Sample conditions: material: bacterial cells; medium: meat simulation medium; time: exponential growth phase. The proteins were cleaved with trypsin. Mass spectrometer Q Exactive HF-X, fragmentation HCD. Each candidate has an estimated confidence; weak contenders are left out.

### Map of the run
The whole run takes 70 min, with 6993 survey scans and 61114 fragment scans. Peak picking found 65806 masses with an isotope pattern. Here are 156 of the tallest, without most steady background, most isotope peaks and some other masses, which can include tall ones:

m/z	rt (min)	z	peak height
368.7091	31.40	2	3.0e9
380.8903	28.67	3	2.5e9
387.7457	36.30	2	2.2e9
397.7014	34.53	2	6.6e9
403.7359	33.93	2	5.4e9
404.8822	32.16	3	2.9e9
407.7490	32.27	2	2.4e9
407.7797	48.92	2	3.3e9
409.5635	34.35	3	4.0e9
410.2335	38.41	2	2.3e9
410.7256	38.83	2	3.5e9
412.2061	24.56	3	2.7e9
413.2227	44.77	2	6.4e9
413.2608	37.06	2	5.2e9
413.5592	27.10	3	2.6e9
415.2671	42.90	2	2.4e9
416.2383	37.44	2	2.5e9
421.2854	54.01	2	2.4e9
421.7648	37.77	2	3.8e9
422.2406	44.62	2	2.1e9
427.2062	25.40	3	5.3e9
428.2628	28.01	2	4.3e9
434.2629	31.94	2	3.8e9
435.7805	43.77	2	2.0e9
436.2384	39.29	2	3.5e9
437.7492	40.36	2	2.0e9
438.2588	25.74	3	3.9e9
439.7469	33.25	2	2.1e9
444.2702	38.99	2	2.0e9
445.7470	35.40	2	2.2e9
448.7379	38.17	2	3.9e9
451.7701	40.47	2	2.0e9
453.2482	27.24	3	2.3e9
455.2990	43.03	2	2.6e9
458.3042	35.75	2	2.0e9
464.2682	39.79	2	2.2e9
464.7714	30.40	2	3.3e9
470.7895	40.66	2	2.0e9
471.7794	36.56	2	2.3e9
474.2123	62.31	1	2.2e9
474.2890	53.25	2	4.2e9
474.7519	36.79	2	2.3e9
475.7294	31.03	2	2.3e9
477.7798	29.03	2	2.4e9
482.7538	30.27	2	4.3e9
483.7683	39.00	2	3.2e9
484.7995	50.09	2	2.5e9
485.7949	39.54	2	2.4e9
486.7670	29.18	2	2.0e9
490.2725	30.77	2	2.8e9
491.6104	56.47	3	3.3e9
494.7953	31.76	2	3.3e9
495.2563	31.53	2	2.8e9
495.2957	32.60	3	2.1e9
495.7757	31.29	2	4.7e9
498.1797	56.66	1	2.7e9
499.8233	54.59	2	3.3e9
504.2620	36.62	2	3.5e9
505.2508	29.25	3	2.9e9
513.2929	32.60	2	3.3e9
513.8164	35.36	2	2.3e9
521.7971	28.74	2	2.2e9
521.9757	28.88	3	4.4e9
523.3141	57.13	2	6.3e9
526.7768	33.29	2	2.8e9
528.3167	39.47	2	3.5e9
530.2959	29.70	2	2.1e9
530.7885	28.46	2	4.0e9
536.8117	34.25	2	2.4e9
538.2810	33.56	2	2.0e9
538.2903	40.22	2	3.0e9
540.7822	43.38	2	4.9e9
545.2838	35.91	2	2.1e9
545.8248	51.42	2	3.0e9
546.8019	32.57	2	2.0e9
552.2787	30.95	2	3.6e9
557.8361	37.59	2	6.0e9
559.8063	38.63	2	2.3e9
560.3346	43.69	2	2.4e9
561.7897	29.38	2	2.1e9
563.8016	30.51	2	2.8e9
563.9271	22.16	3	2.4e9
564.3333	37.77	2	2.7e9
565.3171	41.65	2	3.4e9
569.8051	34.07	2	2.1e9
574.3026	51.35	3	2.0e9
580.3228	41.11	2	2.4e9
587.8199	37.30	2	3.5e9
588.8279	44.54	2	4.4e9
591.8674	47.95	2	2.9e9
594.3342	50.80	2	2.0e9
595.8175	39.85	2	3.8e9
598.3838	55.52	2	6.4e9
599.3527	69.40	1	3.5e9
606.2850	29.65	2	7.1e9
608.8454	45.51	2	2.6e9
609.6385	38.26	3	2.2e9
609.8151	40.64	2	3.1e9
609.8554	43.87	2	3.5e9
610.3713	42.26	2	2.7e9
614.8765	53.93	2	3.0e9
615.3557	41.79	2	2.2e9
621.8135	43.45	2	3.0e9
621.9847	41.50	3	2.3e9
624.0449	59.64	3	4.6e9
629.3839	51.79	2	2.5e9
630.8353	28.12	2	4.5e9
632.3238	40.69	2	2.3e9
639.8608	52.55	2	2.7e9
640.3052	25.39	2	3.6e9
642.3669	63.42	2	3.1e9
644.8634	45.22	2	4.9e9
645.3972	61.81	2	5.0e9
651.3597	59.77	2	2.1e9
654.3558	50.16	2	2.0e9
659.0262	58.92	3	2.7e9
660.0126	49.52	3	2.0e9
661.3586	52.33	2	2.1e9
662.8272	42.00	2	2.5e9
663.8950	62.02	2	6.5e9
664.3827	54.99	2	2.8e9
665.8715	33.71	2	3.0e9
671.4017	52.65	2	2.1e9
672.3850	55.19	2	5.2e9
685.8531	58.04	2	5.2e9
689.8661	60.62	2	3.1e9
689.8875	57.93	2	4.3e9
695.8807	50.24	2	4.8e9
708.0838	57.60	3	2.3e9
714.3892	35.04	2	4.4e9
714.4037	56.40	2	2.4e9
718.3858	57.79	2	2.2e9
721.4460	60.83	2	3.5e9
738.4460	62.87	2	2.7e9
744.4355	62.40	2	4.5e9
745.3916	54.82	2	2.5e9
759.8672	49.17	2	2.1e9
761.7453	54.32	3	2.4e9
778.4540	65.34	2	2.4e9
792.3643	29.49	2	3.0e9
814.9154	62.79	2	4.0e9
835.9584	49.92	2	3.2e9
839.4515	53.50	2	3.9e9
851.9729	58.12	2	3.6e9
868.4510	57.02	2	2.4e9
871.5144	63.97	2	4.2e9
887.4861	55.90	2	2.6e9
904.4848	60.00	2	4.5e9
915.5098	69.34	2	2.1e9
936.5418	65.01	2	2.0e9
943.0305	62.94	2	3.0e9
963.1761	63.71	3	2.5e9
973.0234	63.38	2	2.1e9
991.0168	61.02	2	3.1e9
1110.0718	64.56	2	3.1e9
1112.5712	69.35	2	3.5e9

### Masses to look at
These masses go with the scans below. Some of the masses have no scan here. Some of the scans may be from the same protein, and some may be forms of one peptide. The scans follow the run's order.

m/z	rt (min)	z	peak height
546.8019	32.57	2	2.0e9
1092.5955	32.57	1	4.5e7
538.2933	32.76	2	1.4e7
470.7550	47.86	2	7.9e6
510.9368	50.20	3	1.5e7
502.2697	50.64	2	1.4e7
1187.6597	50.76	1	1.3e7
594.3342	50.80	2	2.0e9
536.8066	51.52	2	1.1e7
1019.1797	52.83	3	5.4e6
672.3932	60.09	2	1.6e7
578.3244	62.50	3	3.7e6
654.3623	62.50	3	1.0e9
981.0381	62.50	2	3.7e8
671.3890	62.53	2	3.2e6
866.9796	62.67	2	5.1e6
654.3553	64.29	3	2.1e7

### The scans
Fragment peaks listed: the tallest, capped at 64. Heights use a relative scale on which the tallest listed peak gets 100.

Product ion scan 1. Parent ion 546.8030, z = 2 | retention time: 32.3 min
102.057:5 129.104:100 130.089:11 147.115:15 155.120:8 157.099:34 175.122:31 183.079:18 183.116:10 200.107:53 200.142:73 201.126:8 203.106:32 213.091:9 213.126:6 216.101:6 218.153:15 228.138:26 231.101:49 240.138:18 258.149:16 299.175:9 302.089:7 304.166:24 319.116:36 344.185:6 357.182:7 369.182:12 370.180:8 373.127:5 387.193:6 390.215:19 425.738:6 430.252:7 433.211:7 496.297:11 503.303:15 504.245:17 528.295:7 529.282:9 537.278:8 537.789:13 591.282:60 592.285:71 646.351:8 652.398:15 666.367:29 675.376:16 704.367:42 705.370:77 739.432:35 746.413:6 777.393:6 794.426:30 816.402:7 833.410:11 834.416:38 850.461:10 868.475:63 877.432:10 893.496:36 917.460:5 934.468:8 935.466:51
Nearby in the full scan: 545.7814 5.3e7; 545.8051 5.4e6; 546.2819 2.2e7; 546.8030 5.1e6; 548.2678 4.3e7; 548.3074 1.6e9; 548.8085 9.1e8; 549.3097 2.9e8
Rank 1: AQVQYIGTGR - high
Peaks accounted for:
y1	175.12
b2-NH3	183.08
b2	200.11
b3	299.18
y4	390.22
y5	503.30
y6	666.37
y7-NH3	777.39
y7	794.43
y8	893.50
Probable co-eluting peptide: GVTELSAEER (2+), giving b2 157.10, b3 258.15, y2 304.17, b4 387.19, y3 433.21, y4 504.25, y5 591.28, y6 704.37, y7 833.41, y8 934.47

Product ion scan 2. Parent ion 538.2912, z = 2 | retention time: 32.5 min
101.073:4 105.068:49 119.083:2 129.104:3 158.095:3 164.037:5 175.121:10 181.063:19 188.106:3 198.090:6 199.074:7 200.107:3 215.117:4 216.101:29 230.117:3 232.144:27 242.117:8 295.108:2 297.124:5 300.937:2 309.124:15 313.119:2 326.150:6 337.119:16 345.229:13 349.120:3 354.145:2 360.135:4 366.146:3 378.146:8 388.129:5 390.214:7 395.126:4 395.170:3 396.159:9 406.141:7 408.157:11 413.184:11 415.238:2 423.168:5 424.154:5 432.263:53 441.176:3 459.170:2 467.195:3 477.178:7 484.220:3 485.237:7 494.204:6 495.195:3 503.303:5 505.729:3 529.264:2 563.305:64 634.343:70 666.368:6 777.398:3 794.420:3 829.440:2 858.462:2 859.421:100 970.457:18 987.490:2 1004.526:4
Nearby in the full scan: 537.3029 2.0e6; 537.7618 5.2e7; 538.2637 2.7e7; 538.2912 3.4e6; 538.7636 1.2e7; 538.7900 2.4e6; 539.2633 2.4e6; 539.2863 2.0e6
Rank 1: AQ[Ammonia-loss]VQYIGTGR - very low / AQVQ[Ammonia-loss]YIGTGR - very low
Peaks accounted for, taking the likeliest candidate:
immonium Q	101.07
y1-NH3	158.10
y1	175.12
y2-NH3	215.12
y2	232.14
y4	390.21
y5	503.30
y6	666.37
y7-NH3	777.40
y7	794.42
y9-NH3	987.49
y9	1004.53

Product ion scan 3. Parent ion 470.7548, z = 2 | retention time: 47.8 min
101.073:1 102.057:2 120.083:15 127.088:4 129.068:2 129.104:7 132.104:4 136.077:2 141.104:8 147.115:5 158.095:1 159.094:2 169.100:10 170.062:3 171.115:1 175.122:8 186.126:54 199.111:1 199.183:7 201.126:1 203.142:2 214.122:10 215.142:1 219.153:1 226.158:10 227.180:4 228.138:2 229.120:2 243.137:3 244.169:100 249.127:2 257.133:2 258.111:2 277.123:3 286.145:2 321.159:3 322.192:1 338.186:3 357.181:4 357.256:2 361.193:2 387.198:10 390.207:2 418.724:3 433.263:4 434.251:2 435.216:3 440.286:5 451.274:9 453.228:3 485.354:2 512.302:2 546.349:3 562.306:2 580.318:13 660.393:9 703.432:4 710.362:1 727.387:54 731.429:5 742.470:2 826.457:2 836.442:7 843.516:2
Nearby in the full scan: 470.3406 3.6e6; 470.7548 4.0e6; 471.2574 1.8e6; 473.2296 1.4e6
Rank 1: NVFELYR - high
Peaks accounted for:
immonium E	102.06
immonium F	120.08
immonium Y	136.08
y1-NH3	158.10
y1	175.12
a2	186.13
b2	214.12
y2-NH3	321.16
y2	338.19
b3	361.19
FEL internal	390.21
y3-H2O	433.26
y3-NH3	434.25
y3	451.27
y4-H2O	562.31
y4	580.32
y5-NH3	710.36
y5	727.39
y6	826.46

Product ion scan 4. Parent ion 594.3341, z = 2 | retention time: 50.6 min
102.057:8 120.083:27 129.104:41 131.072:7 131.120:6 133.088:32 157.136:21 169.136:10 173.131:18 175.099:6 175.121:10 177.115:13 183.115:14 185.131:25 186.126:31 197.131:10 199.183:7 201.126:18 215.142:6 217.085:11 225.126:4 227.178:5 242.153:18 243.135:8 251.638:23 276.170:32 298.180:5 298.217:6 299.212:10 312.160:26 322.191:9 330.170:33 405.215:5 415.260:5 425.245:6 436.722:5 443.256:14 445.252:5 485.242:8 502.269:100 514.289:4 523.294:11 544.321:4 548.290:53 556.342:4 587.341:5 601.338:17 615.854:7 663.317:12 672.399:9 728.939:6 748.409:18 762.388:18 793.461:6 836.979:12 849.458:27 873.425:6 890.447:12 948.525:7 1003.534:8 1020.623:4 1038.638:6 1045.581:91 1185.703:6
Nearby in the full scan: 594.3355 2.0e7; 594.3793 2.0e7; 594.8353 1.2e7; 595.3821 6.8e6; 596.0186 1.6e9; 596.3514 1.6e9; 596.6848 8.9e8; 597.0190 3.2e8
Rank 1: ALLQVDPEFR - high
Peaks accounted for:
immonium E	102.06
immonium F	120.08
a2	157.14
y1	175.12
b2	185.13
b3	298.22
VDP internal	312.16
y2	322.19
y7-H2O++	436.72
y8++	502.27
y4	548.29
y5	663.32
y6	762.39
y7-NH3	873.43
y7	890.45
y8	1003.53

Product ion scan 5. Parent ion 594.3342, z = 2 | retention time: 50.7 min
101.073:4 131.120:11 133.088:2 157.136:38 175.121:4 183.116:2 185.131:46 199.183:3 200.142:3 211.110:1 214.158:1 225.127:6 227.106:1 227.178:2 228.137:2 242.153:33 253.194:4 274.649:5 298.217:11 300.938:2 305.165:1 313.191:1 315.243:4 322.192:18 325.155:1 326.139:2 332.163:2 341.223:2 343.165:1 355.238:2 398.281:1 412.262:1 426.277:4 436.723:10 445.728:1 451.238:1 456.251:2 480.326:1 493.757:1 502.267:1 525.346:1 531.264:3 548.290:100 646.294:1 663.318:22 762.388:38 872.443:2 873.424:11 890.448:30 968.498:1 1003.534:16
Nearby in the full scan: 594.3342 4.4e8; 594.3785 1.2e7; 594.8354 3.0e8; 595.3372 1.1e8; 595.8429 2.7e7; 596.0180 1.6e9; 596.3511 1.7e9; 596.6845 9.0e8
Same precursor as scan 4 and at about the same time. Recurring here: scan 4's y1, y2, y4, y5, y6, y7, y8 and y8++.
Rank 1: ALLQVDPEFR - high
Peaks accounted for:
immonium Q	101.07
a2	157.14
y1	175.12
b2	185.13
LL-CO internal	199.18
QV-CO internal	200.14
LQ-CO internal	214.16
PE internal	227.11
LL internal	227.18
QV internal	228.14
LQ internal	242.15
b3	298.22
y2-NH3	305.17
y2	322.19
y5++	332.16
LQV internal	341.22
QVD internal	343.17
LLQ internal	355.24
a4	398.28
b4	426.28
y7-H2O++	436.72
y7++	445.73
y3	451.24
LQVD internal	456.25
y8-NH3++	493.76
y8++	502.27
b5	525.35
y4-NH3	531.26
y4	548.29
y5-NH3	646.29
y5	663.32
y6	762.39
y7-H2O	872.44
y7-NH3	873.42
y7	890.45
y8	1003.53

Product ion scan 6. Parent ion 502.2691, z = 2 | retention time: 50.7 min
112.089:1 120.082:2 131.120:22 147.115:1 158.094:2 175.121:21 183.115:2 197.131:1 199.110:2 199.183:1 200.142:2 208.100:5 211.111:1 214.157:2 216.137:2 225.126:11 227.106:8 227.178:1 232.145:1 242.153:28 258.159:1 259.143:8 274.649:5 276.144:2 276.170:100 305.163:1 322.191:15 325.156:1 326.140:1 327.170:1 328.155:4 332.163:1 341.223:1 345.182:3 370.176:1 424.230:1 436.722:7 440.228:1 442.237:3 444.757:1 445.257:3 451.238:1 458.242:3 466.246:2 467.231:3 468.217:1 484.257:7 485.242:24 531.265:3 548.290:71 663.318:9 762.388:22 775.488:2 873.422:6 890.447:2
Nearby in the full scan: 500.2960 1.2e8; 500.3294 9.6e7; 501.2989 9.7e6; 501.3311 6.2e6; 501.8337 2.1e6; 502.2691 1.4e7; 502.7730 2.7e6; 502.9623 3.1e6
Compared with scan 4, this peptide measures about 184.13 Da lighter. Recurring here: scan 4's y1, y2, y4, y5, y6 and y7.
Rank 1: LQVDPEFR - high
Peaks accounted for:
immonium R-NH3	112.09
immonium F	120.08
y1-NH3	158.09
y1	175.12
PE-CO internal	199.11
a2	214.16
b2-NH3	225.13
PE internal	227.11
b2	242.15
y4++	274.65
y2-NH3	305.16
y2	322.19
y5++	332.16
b3	341.22
y7-H2O++	436.72
y3	451.24
y4-NH3	531.27
y4	548.29
y5	663.32
y6	762.39
y7-NH3	873.42
y7	890.45

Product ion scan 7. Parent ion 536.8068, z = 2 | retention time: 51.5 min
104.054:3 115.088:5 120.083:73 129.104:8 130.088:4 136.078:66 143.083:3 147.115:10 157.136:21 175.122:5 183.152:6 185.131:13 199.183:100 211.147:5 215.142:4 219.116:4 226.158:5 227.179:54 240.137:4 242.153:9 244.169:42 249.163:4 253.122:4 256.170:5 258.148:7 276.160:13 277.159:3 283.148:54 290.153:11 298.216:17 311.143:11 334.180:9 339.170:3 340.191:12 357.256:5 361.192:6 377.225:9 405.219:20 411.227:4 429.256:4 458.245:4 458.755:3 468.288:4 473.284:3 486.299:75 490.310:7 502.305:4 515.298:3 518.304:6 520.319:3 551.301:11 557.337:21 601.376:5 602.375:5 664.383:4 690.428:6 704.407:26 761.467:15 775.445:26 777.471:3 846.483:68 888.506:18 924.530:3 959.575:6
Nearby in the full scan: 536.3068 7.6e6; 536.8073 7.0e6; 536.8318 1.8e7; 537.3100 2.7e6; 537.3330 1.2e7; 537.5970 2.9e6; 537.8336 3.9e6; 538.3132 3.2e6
Rank 1: FYAGIYIPK as its M+1 isotope - fairly high
Peaks accounted for:
immonium F	120.08
y1-H2O	129.10
y1-NH3	130.09
immonium Y	136.08
y1	147.12
y2-H2O	226.16
AGI internal	242.15
y2	244.17
a2	283.15
b2	311.14
GIY internal	334.18
y3	357.26
YAGI internal	405.22
y4	520.32
y6	690.43
y7	761.47
y8	924.53

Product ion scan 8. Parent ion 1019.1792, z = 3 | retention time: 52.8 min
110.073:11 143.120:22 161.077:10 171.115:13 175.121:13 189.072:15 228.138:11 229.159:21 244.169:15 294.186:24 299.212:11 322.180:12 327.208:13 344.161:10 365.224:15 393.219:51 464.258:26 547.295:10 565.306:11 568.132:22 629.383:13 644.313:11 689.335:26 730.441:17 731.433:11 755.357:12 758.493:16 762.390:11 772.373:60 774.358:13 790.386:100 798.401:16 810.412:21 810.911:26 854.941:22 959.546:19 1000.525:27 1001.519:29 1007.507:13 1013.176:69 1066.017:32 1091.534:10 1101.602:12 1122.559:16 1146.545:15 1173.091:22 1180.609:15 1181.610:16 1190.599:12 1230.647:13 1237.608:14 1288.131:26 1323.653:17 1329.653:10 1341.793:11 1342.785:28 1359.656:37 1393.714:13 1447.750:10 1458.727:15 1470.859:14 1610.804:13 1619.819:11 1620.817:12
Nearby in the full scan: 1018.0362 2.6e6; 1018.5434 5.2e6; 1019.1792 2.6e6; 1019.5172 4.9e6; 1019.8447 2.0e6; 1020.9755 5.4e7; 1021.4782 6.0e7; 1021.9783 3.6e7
Rank 1: QPLAATETLGSYDIHVNVN[Ammonia-loss]GGGFTGQAGAAR - very low / QPLAATETLGSYDIHVNVNGGGFTGQ[Ammonia-loss]AGAAR - very low
Peaks accounted for, taking the likeliest candidate:
immonium H	110.07
LG-CO internal	143.12
LG internal	171.12
y1	175.12
b3-NH3	322.18
b4-NH3	393.22
b5-NH3	464.26
b6-NH3	565.31
y17++	798.40
y18++	854.94
precursor-H2O+++	1013.18
y22++	1066.02
y23++	1122.56
y13	1146.55
y24++	1173.09
y25++	1237.61
y26++	1288.13
y27++	1323.65
b13-H2O	1329.65
y15	1359.66
y16	1458.73

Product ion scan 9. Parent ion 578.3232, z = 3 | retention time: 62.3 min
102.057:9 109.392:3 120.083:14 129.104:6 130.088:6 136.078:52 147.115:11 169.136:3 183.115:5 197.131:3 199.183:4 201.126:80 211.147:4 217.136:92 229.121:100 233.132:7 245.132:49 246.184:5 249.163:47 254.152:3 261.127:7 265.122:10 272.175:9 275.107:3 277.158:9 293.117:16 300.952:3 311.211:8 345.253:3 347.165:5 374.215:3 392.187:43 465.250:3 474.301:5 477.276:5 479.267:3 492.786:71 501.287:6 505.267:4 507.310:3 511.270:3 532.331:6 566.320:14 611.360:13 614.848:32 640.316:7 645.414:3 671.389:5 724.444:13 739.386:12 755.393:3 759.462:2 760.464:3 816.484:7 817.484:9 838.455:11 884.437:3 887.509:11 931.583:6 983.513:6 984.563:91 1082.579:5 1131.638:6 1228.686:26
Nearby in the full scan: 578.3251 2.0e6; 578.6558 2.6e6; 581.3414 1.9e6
Rank 1: VEYIPFPYLHEVVK - high
Peaks accounted for:
immonium E	102.06
immonium F	120.08
y1-H2O	129.10
y1-NH3	130.09
immonium Y	136.08
y1	147.12
a2	201.13
IP internal	211.15
PF-CO internal	217.14
b2	229.12
PY-CO internal	233.13
PF internal	245.13
y2	246.18
YI-CO internal	249.16
PY internal	261.13
EY-CO internal	265.12
EY-H2O internal	275.11
YI internal	277.16
EY internal	293.12
y3	345.25
YIP internal	374.22
b3	392.19
HEVV internal	465.25
y4	474.30
a4	477.28
LHEV internal	479.27
y8++	492.79
b4	505.27
PYLH internal	511.27
y9++	566.32
y5	611.36
y10++	614.85
PYLHE internal	640.32
y11++	671.39
y6	724.44
PYLHEV internal	739.39
PFPYLH internal	755.39
y7	887.51
y8	984.56
y9	1131.64
y10	1228.69

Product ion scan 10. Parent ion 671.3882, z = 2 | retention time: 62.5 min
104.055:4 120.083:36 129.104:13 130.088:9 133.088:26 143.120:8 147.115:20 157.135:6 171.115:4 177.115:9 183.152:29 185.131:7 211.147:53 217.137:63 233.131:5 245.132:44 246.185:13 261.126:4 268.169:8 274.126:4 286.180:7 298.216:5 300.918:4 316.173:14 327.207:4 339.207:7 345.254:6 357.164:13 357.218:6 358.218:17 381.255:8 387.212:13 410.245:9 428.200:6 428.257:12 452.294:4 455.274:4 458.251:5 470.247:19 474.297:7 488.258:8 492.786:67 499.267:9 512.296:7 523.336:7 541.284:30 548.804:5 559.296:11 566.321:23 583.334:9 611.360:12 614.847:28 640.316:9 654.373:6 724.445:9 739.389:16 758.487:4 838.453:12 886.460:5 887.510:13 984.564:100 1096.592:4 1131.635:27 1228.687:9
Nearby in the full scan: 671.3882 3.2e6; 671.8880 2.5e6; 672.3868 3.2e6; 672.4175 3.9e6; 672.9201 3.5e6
Compared with scan 9, the neutral mass is about 391.19 Da lighter. The two peak together, so the shorter may have broken off the longer in the ion source. The peaks in common include scan 9's y6, y7, y8, y8++, y9, y9++, y10 and y10++.
Rank 1: IPFPYLHEVVK - high
Peaks accounted for:
immonium F	120.08
y1-H2O	129.10
y1-NH3	130.09
y1	147.12
a2	183.15
b2	211.15
PF-CO internal	217.14
PY-CO internal	233.13
PF internal	245.13
y2	246.19
PY internal	261.13
y3	345.25
b3	358.22
b4	455.27
y4	474.30
y8++	492.79
b8++	499.27
b9++	548.80
y9++	566.32
y5	611.36
y10++	614.85
PYLHE internal	640.32
y6	724.45
PYLHEV internal	739.39
y7	887.51
y8	984.56
b9	1096.59
y9	1131.64
y10	1228.69

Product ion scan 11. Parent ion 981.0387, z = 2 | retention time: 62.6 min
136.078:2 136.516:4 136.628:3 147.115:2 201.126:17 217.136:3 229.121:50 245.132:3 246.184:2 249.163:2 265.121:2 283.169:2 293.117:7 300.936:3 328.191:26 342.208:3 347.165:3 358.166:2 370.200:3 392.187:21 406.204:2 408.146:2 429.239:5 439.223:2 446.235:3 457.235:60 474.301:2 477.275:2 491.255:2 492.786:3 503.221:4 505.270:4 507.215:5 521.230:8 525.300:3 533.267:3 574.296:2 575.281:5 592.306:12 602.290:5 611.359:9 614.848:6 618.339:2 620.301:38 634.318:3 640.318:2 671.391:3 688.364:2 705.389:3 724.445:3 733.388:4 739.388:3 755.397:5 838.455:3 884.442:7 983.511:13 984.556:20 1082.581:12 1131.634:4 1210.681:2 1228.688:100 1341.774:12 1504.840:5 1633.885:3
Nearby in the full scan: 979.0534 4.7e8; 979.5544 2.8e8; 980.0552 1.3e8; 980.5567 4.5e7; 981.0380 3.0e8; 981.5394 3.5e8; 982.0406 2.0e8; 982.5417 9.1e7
Compared with scan 9, the neutral mass is about 228.12 Da heavier. The two peak together, so the shorter may have broken off the longer in the ion source. Recurring here: scan 9's y5, y6, y8, y8++, y9, y10, y10++ and y11++. Moved by the same mass: that scan's b2 to 457.24 (b4 here), b3 to 620.30 (b5 here), b4 to 733.39 (b6 here).
Rank 1: DIVEYIPFPYLHEVVK - high
Peaks accounted for:
immonium Y	136.08
y1	147.12
a2	201.13
PF-CO internal	217.14
b2	229.12
PF internal	245.13
y2	246.18
EY-CO internal	265.12
EY internal	293.12
b3	328.19
IVE internal	342.21
VEY internal	392.19
EYI internal	406.20
a4	429.24
b4-H2O	439.22
b4	457.24
y4	474.30
y8++	492.79
IVEY internal	505.27
a5	592.31
b5-H2O	602.29
y5	611.36
y10++	614.85
PFPYL internal	618.34
b5	620.30
PYLHE internal	640.32
y11++	671.39
a6	705.39
y6	724.45
b6	733.39
PYLHEV internal	739.39
PFPYLH internal	755.40
y8	984.56
y9	1131.63
y10-H2O	1210.68
y10	1228.69
y11	1341.77
y12	1504.84
y13	1633.89

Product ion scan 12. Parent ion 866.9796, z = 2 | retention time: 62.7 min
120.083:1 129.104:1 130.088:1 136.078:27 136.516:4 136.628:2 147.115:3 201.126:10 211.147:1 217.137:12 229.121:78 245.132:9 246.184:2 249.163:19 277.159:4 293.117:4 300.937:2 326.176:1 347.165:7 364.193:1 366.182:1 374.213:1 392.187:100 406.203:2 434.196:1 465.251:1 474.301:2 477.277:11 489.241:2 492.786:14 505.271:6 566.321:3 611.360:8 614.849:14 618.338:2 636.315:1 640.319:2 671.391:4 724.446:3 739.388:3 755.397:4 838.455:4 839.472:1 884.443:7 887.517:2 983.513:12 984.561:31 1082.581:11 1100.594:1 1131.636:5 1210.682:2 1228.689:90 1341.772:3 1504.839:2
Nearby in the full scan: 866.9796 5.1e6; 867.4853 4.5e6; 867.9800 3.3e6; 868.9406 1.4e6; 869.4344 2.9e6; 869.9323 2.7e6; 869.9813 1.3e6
The same neutral mass as scan 9, at another charge and at about the same time. The peaks in common include that scan's y7, y8, y8++, y9, y9++, y10, y10++ and y11++.
Rank 1: VEYIPFPYLHEVVK - high
Peaks accounted for:
immonium F	120.08
y1-H2O	129.10
y1-NH3	130.09
immonium Y	136.08
y1	147.12
a2	201.13
IP internal	211.15
PF-CO internal	217.14
b2	229.12
PF internal	245.13
y2	246.18
YI-CO internal	249.16
YI internal	277.16
EY internal	293.12
a3	364.19
HEV internal	366.18
YIP internal	374.21
b3	392.19
EYI internal	406.20
HEVV internal	465.25
y4	474.30
a4	477.28
y8++	492.79
b4	505.27
y9++	566.32
y5	611.36
y10++	614.85
PFPYL internal	618.34
PYLHE internal	640.32
y11++	671.39
y6	724.45
PYLHEV internal	739.39
PFPYLH internal	755.40
y7	887.52
y8	984.56
y9	1131.64
y10-H2O	1210.68
y10	1228.69
y11	1341.77
y12	1504.84

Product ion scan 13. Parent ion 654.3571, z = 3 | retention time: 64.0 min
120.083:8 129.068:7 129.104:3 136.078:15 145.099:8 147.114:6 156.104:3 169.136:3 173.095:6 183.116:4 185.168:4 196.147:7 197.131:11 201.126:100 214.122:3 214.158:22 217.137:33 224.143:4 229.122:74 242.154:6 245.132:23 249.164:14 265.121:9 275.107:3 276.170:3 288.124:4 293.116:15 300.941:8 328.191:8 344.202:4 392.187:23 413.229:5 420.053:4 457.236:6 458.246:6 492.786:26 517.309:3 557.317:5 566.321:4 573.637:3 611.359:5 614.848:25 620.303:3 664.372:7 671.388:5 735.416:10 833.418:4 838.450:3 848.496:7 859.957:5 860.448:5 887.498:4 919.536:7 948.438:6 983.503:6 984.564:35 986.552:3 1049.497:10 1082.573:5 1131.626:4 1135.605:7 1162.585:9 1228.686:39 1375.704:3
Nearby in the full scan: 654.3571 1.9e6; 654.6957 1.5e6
Same neutral mass as scan 11, in a different charge state. Shared peaks include that scan's y1, y5, y8, y8++, y9, y10, y10++ and y11++.
Rank 1: DIVEYIPFPYLHEVVK - fairly high
Peaks accounted for:
immonium F	120.08
y1-H2O	129.10
immonium Y	136.08
y1	147.11
a2	201.13
PF-CO internal	217.14
b2	229.12
PF internal	245.13
EY-CO internal	265.12
EY-H2O internal	275.11
EY internal	293.12
b3	328.19
VEY internal	392.19
b4	457.24
y8++	492.79
y9-H2O++	557.32
y9++	566.32
y5	611.36
y10++	614.85
b5	620.30
y11++	671.39
y8	984.56
y9	1131.63
y10	1228.69

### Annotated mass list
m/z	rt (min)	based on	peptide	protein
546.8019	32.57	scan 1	AQVQYIGTGR	rpsI
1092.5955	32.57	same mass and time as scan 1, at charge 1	AQVQYIGTGR	rpsI
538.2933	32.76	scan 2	AQ[Ammonia-loss]VQYIGTGR (only a guess)	rpsI, if the peptide is right
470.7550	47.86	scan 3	NVFELYR	YhgE/Pip domain-containing protein (A0AAW8RBW9)
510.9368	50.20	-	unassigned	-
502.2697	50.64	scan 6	LQVDPEFR	rpsI
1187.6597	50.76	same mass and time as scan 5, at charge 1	ALLQVDPEFR	rpsI
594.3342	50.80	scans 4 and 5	ALLQVDPEFR	rpsI
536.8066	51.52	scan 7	FYAGIYIPK as its M+1 isotope	YhgE/Pip domain-containing protein (A0AAW8RBW9)
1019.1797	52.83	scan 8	QPLAATETLGSYDIHVNVN[Ammonia-loss]GGGFTGQAGAAR (only a guess)	rpsI, if the peptide is right
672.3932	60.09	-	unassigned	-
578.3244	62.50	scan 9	VEYIPFPYLHEVVK	rpsI
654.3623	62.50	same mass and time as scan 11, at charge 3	DIVEYIPFPYLHEVVK	rpsI
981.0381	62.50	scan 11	DIVEYIPFPYLHEVVK	rpsI
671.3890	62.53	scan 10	IPFPYLHEVVK	rpsI
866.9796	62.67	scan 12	VEYIPFPYLHEVVK	rpsI
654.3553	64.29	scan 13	DIVEYIPFPYLHEVVK	rpsI

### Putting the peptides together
- Scans 1, 4, 5, 6, 9, 10, 11, 12 and 13: 6 peptides of Small ribosomal subunit protein uS9 (rpsI, A0A2R7ZUI6). These scans cover residues 2-11, 34-49 and 86-95 of its 130 residues. Scans 2 and 8 may belong here too.
- Scans 3 and 7: 2 peptides of YhgE/Pip domain-containing protein (MX635_01575, A0AAW8RBW9). These scans cover residues 6-12 and 110-118 of its 903 residues.